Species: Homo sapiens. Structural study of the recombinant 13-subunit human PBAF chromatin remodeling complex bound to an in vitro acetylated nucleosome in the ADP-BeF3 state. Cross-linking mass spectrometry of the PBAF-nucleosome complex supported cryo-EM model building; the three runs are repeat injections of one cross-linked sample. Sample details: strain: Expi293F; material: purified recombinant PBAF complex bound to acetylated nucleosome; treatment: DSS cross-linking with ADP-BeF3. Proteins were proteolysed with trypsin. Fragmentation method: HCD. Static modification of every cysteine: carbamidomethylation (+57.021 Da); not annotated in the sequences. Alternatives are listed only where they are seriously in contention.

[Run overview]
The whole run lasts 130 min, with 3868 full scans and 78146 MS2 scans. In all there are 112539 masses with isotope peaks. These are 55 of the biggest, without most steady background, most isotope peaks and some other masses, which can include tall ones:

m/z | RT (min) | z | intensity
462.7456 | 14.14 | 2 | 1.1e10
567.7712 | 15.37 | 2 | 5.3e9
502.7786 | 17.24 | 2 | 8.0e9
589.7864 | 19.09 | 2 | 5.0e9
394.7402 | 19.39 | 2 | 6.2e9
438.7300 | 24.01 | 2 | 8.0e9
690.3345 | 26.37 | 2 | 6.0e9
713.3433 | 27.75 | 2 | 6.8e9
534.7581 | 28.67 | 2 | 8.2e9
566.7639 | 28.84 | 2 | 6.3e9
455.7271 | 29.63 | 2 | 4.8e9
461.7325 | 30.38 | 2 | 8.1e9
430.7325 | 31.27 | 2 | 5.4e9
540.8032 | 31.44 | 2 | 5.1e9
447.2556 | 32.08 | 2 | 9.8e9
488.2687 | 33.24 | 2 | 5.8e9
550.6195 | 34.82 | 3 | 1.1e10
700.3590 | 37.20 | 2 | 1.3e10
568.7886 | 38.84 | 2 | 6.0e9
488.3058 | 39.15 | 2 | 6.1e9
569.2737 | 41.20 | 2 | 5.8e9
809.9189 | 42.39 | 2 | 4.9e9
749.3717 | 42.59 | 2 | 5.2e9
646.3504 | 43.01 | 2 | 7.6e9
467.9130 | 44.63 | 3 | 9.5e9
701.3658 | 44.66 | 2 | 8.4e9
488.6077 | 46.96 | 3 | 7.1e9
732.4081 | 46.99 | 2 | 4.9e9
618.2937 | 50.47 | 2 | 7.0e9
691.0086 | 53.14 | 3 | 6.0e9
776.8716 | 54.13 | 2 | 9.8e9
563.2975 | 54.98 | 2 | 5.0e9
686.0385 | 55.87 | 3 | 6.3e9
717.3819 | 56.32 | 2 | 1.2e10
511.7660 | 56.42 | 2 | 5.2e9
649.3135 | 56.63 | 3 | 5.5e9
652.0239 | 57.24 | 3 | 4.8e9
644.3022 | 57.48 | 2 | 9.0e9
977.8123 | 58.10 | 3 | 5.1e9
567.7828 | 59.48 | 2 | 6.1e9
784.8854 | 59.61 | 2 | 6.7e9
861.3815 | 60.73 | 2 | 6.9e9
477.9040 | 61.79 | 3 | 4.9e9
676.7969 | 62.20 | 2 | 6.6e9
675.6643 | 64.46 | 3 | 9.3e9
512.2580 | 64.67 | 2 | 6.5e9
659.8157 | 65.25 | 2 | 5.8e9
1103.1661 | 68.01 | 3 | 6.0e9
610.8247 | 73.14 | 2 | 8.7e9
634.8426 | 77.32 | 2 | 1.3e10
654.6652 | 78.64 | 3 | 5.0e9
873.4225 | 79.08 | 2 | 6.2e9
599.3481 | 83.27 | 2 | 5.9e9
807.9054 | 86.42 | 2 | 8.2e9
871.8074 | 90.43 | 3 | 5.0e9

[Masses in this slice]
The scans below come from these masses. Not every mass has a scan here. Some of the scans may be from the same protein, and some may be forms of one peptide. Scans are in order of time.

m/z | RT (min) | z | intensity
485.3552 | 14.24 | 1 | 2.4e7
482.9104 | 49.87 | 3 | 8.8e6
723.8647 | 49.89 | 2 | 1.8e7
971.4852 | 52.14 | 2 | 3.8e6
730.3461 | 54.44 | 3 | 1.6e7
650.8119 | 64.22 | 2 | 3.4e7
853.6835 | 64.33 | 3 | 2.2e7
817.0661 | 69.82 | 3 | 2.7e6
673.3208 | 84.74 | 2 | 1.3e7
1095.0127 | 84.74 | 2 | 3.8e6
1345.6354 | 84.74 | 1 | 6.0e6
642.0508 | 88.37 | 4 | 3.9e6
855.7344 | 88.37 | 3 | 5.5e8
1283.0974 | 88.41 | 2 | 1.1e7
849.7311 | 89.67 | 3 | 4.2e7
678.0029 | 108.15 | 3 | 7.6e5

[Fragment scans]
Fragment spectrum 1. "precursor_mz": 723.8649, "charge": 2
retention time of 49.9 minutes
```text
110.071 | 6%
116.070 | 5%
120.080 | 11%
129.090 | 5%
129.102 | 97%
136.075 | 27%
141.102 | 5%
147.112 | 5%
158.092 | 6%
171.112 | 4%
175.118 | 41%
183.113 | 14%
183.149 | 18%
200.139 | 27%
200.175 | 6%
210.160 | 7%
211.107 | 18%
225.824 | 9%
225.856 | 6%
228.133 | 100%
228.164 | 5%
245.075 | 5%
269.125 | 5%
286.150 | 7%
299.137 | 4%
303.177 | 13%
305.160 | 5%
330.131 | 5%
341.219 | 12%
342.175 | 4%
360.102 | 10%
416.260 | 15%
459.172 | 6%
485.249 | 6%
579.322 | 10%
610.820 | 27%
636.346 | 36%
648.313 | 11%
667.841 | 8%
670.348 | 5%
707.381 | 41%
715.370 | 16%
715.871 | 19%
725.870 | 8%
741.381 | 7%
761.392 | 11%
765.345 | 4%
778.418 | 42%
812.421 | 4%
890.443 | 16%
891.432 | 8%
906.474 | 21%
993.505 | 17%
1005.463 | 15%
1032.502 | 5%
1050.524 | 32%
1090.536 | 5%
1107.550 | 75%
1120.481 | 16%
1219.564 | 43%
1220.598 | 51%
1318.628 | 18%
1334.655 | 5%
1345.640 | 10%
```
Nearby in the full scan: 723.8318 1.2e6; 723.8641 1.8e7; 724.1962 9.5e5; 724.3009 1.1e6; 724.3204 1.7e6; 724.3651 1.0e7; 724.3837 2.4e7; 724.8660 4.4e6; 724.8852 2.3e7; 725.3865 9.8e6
Leading candidate: KVVDDEIYYFR
Confidence: confident, 99%
Fragment matches:
mz,ion
175.12,y1
485.25,y3
648.31,y4
761.39,y5
890.44,y6
1005.46,y7
1120.48,y8
1219.56,y9
1318.63,y10
158.09,y1-NH3
305.16,y2-NH3
210.16,b2-H2O
200.18,a2
330.13,VDD internal
360.10,DDE internal
459.17,VDDE internal
120.08,immonium F
136.08,immonium Y

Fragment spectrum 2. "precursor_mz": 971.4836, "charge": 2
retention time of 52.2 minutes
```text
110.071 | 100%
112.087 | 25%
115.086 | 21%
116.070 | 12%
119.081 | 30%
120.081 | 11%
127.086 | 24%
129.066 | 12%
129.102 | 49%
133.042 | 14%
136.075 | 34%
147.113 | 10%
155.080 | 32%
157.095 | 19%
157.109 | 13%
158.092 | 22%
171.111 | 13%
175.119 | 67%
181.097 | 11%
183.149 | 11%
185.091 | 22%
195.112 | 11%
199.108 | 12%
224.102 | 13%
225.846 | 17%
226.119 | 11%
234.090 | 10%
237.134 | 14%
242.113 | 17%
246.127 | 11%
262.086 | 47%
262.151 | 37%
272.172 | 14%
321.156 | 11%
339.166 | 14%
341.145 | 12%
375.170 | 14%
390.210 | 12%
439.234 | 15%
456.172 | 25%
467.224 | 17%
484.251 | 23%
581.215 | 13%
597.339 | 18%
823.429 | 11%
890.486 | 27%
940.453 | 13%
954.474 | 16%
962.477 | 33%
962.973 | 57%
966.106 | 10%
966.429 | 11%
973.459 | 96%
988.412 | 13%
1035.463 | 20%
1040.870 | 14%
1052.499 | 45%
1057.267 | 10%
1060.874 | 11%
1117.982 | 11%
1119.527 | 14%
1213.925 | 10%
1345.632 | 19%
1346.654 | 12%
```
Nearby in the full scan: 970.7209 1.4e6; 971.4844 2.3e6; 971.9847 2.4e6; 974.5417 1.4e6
Leading candidate: RPTEIPENDILLCESR
Confidence: probable, 90%
Fragment matches:
mz,ion
175.12,y1
262.15,y2
1345.63,y11
484.25,b4
597.34,b5
823.43,b7
1052.50,b9
157.11,y1-H2O
158.09,y1-NH3
237.13,b2-NH3
467.22,b4-NH3
1035.46,b9-NH3
962.48,parent-H2O^2
962.97,parent-NH3^2
341.15,PEN internal
456.17,PEND internal
112.09,immonium R-NH3
133.04,immonium C(cam)

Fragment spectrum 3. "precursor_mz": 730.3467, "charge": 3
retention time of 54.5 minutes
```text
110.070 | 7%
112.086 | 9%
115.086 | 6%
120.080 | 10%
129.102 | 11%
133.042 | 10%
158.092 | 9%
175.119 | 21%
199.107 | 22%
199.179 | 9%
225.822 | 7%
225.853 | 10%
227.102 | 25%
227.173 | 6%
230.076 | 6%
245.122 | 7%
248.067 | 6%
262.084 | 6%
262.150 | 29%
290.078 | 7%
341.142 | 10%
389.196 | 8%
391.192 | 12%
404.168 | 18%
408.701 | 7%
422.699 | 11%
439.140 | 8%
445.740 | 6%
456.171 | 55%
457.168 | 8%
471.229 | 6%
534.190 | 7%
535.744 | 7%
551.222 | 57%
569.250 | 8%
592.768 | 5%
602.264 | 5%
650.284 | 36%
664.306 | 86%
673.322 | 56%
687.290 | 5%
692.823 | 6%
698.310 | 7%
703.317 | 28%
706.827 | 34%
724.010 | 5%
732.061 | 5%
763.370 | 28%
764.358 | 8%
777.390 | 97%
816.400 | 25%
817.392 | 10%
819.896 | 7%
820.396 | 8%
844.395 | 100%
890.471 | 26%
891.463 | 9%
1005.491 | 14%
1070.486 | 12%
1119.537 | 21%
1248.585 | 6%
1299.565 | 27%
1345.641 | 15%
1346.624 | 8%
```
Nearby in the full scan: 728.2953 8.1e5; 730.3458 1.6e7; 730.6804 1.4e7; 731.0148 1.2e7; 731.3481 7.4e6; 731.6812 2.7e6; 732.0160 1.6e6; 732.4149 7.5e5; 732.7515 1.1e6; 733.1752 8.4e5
Compared with scan 2, this peptide measures about 247.07 Da heavier. Shared peaks include that scan's y1, y2 and y11. Shifted by that mass: that scan's b5 to 844.40 (b7 here), b7 to 1070.49 (b9 here), b9 to 1299.57 (b11 here).
Leading candidate: SCRPTEIPENDILLCESR
Confidence: confident, 99%
Fragment matches:
mz,ion
175.12,y1
262.15,y2
391.19,y3
551.22,y4
664.31,y5
777.39,y6
389.20,y6^2
890.47,y7
445.74,y7^2
1005.49,y8
1119.54,y9
1248.59,y10
1345.64,y11
673.32,y11^2
248.07,b2
404.17,b3
602.26,b5
844.40,b7
422.70,b7^2
471.23,b8^2
1070.49,b9
535.74,b9^2
592.77,b10^2
1299.57,b11
650.28,b11^2
706.83,b12^2
763.37,b13^2
819.90,b14^2
158.09,y1-NH3
245.12,y2-NH3
534.19,y4-NH3
698.31,b12-NH3^2
816.40,a7
199.11,PT internal
199.18,IL-CO internal
227.10,PE internal
227.17,IL internal
230.08,ND internal
262.08,CE-CO internal
290.08,CE internal
341.14,PEN internal
456.17,PEND internal
569.25,PENDI internal
112.09,immonium R-NH3
133.04,immonium C(cam)
820.40,b14^2 13C

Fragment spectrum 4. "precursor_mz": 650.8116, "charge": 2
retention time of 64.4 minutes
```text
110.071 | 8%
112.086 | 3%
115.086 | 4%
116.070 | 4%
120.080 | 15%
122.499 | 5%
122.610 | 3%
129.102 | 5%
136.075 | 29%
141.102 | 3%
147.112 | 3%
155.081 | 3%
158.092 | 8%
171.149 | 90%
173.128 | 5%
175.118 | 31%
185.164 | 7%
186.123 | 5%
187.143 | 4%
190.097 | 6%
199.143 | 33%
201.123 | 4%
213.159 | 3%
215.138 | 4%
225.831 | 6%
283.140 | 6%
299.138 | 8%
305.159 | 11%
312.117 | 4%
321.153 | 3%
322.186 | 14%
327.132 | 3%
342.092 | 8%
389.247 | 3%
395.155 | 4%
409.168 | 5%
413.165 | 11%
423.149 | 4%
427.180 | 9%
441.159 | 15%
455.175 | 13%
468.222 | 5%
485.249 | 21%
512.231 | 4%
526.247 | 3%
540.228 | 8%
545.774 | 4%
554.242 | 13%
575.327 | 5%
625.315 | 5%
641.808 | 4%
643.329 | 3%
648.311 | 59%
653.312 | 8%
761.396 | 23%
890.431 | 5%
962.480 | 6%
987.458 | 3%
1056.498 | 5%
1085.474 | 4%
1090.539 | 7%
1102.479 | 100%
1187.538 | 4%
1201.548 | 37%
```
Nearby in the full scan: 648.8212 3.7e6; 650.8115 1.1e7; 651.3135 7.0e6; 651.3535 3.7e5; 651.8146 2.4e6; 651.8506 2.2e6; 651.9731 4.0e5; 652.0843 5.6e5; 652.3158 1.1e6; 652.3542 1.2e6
Compared with scan 1, this peptide measures about 146.11 Da lighter. Recurring here: that scan's y1, y3, y4, y5 and y6.
Leading candidate: VVDD[-18.0106]EIYYFR
Confidence: likely, 65%
Alternative assignments: VVD[-18.0106]DEIYYFR [unlikely, 25%]
The doubt is over which residue is modified.
Fragment matches (best match):
mz,ion
175.12,y1
322.19,y2
485.25,y3
648.31,y4
761.40,y5
890.43,y6
987.46,y7
1102.48,y8
1201.55,y9
199.14,b2
540.23,b5
653.31,b6
158.09,y1-NH3
305.16,y2-NH3
468.22,y3-NH3
171.15,a2
512.23,a5
625.32,a6
641.81,parent-H2O^2
299.14,YY-CO internal
312.12,VDD[-18.0106] internal
327.13,YY internal
342.09,DD[-18.0106]E internal
441.16,VDD[-18.0106]E internal
455.18,DD[-18.0106]EI internal
112.09,immonium R-NH3
120.08,immonium F
136.08,immonium Y

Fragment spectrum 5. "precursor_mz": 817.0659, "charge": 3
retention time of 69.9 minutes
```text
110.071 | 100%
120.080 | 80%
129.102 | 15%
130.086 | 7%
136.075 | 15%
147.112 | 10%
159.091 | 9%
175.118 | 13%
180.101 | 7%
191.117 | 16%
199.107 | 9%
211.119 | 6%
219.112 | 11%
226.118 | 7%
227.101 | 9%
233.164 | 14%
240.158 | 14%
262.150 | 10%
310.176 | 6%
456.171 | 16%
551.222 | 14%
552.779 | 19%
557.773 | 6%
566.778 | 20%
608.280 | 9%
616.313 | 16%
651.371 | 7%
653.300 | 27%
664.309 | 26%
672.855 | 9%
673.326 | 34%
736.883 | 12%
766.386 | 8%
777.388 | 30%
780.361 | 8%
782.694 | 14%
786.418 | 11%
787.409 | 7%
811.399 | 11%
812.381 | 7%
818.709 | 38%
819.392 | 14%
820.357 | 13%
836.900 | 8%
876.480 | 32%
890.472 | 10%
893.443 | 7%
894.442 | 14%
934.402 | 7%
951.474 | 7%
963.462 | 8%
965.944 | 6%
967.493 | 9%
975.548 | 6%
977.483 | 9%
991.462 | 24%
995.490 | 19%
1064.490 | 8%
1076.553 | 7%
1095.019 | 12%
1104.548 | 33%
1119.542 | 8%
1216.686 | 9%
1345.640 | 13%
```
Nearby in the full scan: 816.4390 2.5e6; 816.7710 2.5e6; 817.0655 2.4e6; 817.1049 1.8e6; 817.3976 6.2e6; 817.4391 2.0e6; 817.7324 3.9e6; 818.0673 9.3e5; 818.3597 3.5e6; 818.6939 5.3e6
Relative to scan 3, this peptide measures about 260.16 Da heavier. The peaks in common include scan 3's y2, y4, y5, y6, y7, y9, y11 and y11^2. Shifted by that mass, divided by the ion's charge: that scan's b7 to 1104.55 (b9 here), b7^2 to 552.78 (b9^2 here), b11^2 to 780.36 (b13^2 here), b12^2 to 836.90 (b14^2 here), b13^2 to 893.44 (b15^2 here).
Leading candidate: FLSCRPTEIPENDILLCESR
Confidence: confident, 99%
Fragment matches:
mz,ion
175.12,y1
262.15,y2
551.22,y4
664.31,y5
777.39,y6
890.47,y7
1119.54,y9
1345.64,y11
673.33,y11^2
1095.02,y18^2
991.46,b8
1104.55,b9
552.78,b9^2
780.36,b13^2
836.90,b14^2
893.44,b15^2
233.16,a2
963.46,a8
1076.55,a9
456.17,PEND internal
120.08,immonium F

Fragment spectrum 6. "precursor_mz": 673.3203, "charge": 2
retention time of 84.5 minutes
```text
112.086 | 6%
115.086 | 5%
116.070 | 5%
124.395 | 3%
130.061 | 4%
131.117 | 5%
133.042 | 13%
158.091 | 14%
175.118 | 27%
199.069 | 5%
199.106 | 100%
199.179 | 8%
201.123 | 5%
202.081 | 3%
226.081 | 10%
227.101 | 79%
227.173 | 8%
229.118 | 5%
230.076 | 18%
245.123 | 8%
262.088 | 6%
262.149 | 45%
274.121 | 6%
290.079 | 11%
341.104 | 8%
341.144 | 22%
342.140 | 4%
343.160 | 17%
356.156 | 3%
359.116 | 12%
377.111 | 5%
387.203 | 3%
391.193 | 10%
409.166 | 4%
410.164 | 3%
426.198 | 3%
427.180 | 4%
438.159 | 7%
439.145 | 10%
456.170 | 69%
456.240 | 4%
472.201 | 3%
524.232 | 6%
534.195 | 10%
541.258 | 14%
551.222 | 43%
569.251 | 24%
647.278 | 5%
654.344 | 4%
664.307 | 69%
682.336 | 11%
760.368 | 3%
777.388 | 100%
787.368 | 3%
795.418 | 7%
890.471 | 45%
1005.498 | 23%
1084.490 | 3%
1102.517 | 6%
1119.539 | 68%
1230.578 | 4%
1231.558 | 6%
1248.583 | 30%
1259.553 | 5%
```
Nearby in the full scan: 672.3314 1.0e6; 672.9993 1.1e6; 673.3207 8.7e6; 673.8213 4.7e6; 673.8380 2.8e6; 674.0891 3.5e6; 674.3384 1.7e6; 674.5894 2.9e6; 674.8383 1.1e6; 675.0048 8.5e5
Relative to scan 2, this peptide measures about 596.33 Da lighter. The peaks in common include that scan's y1 and y2. Shifted by that mass: that scan's b7 to 227.10 (b2 here), b9 to 456.17 (b4 here).
Leading candidate: PENDILLCESR
Confidence: confident, 99%
Fragment matches:
mz,ion
175.12,y1
262.15,y2
391.19,y3
551.22,y4
664.31,y5
777.39,y6
890.47,y7
1005.50,y8
1119.54,y9
1248.58,y10
227.10,b2
341.14,b3
456.17,b4
569.25,b5
682.34,b6
795.42,b7
1084.49,b9
158.09,y1-NH3
245.12,y2-NH3
534.20,y4-NH3
647.28,y5-NH3
760.37,y6-NH3
1102.52,y9-NH3
1230.58,y10-H2O
1231.56,y10-NH3
438.16,b4-H2O
439.15,b4-NH3
199.11,a2
541.26,a5
654.34,a6
199.18,IL-CO internal
201.12,DI-CO internal
202.08,ND-CO internal
227.17,IL internal
229.12,DI internal
230.08,ND internal
274.12,LC internal
290.08,CE internal
341.10,END-H2O internal
343.16,NDI internal
359.12,END internal
377.11,CES internal
387.20,LLC internal
456.24,NDIL internal
472.20,ENDI internal
112.09,immonium R-NH3
133.04,immonium C(cam)

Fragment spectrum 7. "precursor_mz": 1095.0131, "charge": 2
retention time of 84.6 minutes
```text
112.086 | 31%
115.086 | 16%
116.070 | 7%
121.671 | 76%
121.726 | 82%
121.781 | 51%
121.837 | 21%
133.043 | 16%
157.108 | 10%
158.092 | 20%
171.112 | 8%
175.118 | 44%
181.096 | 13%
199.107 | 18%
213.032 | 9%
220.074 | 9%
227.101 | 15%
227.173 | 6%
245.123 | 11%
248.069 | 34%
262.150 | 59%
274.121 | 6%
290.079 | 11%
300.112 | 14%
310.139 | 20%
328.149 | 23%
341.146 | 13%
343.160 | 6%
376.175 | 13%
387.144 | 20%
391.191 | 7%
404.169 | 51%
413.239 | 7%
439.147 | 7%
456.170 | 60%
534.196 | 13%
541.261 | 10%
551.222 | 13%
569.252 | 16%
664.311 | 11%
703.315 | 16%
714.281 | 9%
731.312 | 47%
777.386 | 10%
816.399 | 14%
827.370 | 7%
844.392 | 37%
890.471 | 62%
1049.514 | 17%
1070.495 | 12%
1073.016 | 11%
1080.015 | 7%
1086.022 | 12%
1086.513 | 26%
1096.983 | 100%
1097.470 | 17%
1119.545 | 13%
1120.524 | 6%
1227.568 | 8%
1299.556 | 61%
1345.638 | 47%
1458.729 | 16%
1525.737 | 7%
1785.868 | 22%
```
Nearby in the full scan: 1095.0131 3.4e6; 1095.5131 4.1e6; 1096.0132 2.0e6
Same neutral mass as scan 3, in a different charge state, but 30 min later. Recurring here: that scan's y2, y3, y4, y5, y6, y7, y9 and y11.
Leading candidate: SCRPTEIPENDILLCESR
Confidence: confident, 99%
Fragment matches:
mz,ion
175.12,y1
262.15,y2
391.19,y3
551.22,y4
664.31,y5
777.39,y6
890.47,y7
1119.55,y9
1345.64,y11
1458.73,y12
1785.87,y15
248.07,b2
404.17,b3
731.31,b6
844.39,b7
1070.50,b9
1299.56,b11
1525.74,b13
157.11,y1-H2O
158.09,y1-NH3
245.12,y2-NH3
534.20,y4-NH3
387.14,b3-NH3
714.28,b6-NH3
827.37,b7-NH3
220.07,a2
376.18,a3
703.32,a6
816.40,a7
1086.02,parent-H2O^2
1086.51,parent-NH3^2
171.11,PT-CO internal
181.10,PT-H2O internal
199.11,PT internal
227.10,PE internal
227.17,IL internal
274.12,LC internal
290.08,CE internal
310.14,PTE-H2O internal
328.15,PTE internal
341.15,PEN internal
343.16,NDI internal
456.17,PEND internal
569.25,PENDI internal
112.09,immonium R-NH3
133.04,immonium C(cam)

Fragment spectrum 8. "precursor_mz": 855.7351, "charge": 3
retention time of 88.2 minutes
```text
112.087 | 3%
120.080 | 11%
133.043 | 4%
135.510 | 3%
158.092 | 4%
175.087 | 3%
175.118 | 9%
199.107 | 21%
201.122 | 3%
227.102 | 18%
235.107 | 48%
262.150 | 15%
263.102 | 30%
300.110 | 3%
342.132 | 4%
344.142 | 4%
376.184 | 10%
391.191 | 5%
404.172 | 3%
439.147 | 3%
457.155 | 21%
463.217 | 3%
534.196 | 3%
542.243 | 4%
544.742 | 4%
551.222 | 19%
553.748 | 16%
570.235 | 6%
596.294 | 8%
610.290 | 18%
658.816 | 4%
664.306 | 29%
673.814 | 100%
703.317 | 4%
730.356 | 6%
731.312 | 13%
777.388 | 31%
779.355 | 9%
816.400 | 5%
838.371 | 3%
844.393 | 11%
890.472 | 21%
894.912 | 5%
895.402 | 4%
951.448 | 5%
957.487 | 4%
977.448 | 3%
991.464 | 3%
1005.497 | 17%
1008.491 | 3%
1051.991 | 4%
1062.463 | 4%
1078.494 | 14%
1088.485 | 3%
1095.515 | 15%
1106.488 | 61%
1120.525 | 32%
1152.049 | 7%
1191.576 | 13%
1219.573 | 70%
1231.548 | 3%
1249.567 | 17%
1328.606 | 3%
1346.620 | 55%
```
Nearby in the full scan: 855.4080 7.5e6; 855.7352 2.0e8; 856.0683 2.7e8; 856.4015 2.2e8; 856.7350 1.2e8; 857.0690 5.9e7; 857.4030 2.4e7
Relative to scan 5, this peptide measures about 116.01 Da heavier. The peaks in common include scan 5's y1, y2, y4, y5, y6 and y7. Shifted by that mass, divided by the ion's charge: that scan's b13^2 to 838.37 (b14^2 here), b14^2 to 894.91 (b15^2 here), b15^2 to 951.45 (b16^2 here).
Leading candidate: DFLSCRPTEIPEN[+0.9840]DILLCESR
Confidence: confident, 99%
Fragment matches:
mz,ion
175.12,y1
262.15,y2
391.19,y3
551.22,y4
664.31,y5
777.39,y6
890.47,y7
1005.50,y8
1120.53,y9
1249.57,y10
1346.62,y11
673.81,y11^2
730.36,y12^2
1051.99,y17^2
1095.52,y18^2
1152.05,y19^2
263.10,b2
376.18,b3
463.22,b4
977.45,b8
1106.49,b9
553.75,b9^2
1219.57,b10
610.29,b10^2
658.82,b11^2
838.37,b14^2
894.91,b15^2
951.45,b16^2
158.09,y1-NH3
534.20,y4-NH3
1231.55,y10-H2O
1328.61,y11-H2O
1088.49,b9-H2O
544.74,b9-H2O^2
235.11,a2
1078.49,a9
1191.58,a10
199.11,PT internal
201.12,LS internal
227.10,PE internal
344.14,N[+0.9840]DI internal
404.17,SCR internal
457.16,PEN[+0.9840]D internal
570.24,PEN[+0.9840]DI internal
112.09,immonium R-NH3
120.08,immonium F
133.04,immonium C(cam)

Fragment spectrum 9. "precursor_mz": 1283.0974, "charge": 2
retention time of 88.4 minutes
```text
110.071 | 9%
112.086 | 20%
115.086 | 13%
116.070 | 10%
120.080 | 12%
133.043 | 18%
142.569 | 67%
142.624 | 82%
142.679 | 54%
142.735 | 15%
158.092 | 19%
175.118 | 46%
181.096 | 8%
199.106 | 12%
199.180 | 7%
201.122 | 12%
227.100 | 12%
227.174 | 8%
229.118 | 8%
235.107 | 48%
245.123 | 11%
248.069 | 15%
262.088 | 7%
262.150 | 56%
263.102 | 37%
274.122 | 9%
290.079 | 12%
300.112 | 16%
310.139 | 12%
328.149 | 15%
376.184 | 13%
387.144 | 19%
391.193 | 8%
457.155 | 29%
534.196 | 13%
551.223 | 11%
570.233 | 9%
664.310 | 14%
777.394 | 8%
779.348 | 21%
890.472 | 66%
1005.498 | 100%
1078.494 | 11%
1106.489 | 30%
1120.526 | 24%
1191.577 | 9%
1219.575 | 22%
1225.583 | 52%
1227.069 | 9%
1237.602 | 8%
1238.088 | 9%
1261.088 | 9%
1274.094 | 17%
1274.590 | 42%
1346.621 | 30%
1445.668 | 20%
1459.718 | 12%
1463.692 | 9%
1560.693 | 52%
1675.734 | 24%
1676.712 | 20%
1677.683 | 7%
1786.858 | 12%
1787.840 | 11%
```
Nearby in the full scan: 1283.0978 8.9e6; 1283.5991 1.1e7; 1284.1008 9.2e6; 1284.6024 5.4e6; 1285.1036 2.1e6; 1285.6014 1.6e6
The same neutral mass as scan 8, in a different charge state and at about the same time. The peaks in common include scan 8's y3, y4, y5, y6, y7, y8, y9 and y11.
Leading candidate: DFLSCRPTEIPEN[+0.9840]DILLCESR
Confidence: confident, 99%
Fragment matches:
mz,ion
175.12,y1
262.15,y2
391.19,y3
551.22,y4
664.31,y5
777.39,y6
890.47,y7
1005.50,y8
1120.53,y9
1346.62,y11
1786.86,y15
1225.58,y20^2
263.10,b2
376.18,b3
779.35,b6
1106.49,b9
1219.58,b10
1445.67,b12
1560.69,b13
1675.73,b14
158.09,y1-NH3
245.12,y2-NH3
534.20,y4-NH3
235.11,a2
1078.49,a9
1191.58,a10
1274.09,parent-H2O^2
1274.59,parent-NH3^2
181.10,PT-H2O internal
199.11,PT internal
199.18,IL-CO internal
201.12,LS internal
227.10,PE internal
227.17,IL internal
229.12,DI internal
248.07,SC internal
274.12,LC internal
290.08,CE internal
310.14,PTE-H2O internal
328.15,PTE internal
457.16,PEN[+0.9840]D internal
112.09,immonium R-NH3
120.08,immonium F
133.04,immonium C(cam)

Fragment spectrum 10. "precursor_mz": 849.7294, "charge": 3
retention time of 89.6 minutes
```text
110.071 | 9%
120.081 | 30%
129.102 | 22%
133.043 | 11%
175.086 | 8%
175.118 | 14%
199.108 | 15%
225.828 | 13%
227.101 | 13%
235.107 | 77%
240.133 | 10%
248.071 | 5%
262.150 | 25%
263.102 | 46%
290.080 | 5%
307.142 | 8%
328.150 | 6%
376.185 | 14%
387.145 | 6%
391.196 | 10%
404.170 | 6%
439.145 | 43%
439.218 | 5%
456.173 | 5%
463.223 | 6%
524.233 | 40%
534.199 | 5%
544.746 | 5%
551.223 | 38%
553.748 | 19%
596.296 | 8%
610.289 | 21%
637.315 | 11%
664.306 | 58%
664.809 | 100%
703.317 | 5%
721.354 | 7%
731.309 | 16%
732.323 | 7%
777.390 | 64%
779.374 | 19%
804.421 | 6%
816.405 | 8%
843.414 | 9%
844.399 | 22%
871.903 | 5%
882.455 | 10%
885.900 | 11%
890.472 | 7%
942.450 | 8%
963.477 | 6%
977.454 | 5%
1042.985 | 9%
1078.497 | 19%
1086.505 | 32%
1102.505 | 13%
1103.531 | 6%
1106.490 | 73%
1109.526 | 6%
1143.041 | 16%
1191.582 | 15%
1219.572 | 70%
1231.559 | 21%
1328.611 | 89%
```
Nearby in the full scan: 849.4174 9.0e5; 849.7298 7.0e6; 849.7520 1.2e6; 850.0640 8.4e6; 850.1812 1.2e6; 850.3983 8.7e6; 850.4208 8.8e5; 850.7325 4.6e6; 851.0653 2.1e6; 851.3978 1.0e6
Compared with scan 9, the neutral mass is about 18.01 Da lighter. Shared peaks include that scan's b10, y1, y2, y3, y4, y5, y6 and y7. Moved by the same mass: scan 9's y9 to 1102.51, y11 to 1328.61.
Leading candidate: DFLSCRPTEIPEN[-17.0265]DILLCESR
Confidence: likely, 75%
Fragment matches:
mz,ion
175.12,y1
262.15,y2
391.20,y3
551.22,y4
664.31,y5
777.39,y6
890.47,y7
1102.51,y9
1231.56,y10
1328.61,y11
664.81,y11^2
721.35,y12^2
1042.99,y17^2
1086.51,y18^2
1143.04,y19^2
263.10,b2
376.19,b3
463.22,b4
977.45,b8
1106.49,b9
553.75,b9^2
1219.57,b10
610.29,b10^2
885.90,b15^2
942.45,b16^2
534.20,y4-NH3
544.75,b9-H2O^2
235.11,a2
1078.50,a9
1191.58,a10
199.11,PT internal
227.10,PE internal
248.07,SC internal
290.08,CE internal
328.15,PTE internal
404.17,SCR internal
439.15,PEN[-17.0265]D internal
439.22,N[-17.0265]DIL internal
120.08,immonium F
133.04,immonium C(cam)

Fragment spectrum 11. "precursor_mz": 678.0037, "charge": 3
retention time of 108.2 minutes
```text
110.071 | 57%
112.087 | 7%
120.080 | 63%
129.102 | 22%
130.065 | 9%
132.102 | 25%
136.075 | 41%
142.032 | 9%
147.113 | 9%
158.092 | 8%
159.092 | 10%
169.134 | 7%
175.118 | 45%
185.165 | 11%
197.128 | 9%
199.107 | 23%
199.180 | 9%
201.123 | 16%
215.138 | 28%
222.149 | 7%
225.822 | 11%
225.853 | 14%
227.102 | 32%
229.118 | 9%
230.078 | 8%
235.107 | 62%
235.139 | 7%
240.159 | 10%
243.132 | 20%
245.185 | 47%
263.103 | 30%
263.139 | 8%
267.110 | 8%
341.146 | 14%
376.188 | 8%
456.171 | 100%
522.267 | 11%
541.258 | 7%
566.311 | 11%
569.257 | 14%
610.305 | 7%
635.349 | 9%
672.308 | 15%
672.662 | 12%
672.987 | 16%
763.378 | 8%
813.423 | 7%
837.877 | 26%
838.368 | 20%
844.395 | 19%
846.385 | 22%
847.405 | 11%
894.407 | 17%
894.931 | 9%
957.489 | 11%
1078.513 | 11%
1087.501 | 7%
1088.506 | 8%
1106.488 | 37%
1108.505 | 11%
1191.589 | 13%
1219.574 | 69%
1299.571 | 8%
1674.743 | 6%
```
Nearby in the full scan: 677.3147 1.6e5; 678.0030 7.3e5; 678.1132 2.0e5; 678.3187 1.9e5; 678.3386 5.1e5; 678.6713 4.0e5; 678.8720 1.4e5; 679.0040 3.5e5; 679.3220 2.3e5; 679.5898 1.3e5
Relative to scan 9, the neutral mass is about 533.19 Da lighter. Recurring here: that scan's b2, b3, b9 and b10. Shifted by that mass: scan 9's y11 to 813.42 (y7 here).
Leading candidate: DFLSCRPTEIPENDILL
Confidence: probable, 90%
Fragment matches:
mz,ion
132.10,y1
245.19,y2
813.42,y7
263.10,b2
376.19,b3
1106.49,b9
1219.57,b10
1674.74,b14
837.88,b14^2
894.41,b15^2
235.11,a2
341.15,PEN internal
456.17,PEND internal
569.26,PENDI internal
112.09,immonium R-NH3
120.08,immonium F

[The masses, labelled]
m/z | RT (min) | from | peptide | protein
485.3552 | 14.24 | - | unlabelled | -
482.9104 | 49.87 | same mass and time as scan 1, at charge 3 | KVVDDEIYYFR | PBRM1
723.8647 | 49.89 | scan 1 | KVVDDEIYYFR | PBRM1
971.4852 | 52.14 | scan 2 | RPTEIPENDILLCESR | PBRM1
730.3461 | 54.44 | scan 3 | SCRPTEIPENDILLCESR | PBRM1
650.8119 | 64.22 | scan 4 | VVDD[-18.0106]EIYYFR (site uncertain) | PBRM1
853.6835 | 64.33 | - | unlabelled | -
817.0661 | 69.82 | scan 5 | FLSCRPTEIPENDILLCESR | PBRM1
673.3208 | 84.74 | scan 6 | PENDILLCESR | PBRM1
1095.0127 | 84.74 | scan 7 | SCRPTEIPENDILLCESR | PBRM1
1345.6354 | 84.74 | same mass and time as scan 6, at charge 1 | PENDILLCESR | PBRM1
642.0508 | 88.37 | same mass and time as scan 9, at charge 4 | DFLSCRPTEIPEN[+0.9840]DILLCESR | PBRM1
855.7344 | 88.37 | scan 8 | DFLSCRPTEIPEN[+0.9840]DILLCESR | PBRM1
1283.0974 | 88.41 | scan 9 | DFLSCRPTEIPEN[+0.9840]DILLCESR | PBRM1
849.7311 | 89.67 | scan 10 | DFLSCRPTEIPEN[-17.0265]DILLCESR (uncertain) | PBRM1, if the peptide is right
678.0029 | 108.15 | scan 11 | DFLSCRPTEIPENDILL | PBRM1

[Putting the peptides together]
- Scans 1, 2, 3, 4, 5, 6, 7, 8, 9 and 11: 8 peptides of Protein polybromo-1 (PBRM1, Q86U86). These scans cover residues 1240-1260 and 1282-1292 of its 1689 residues. Scan 10 may belong here too.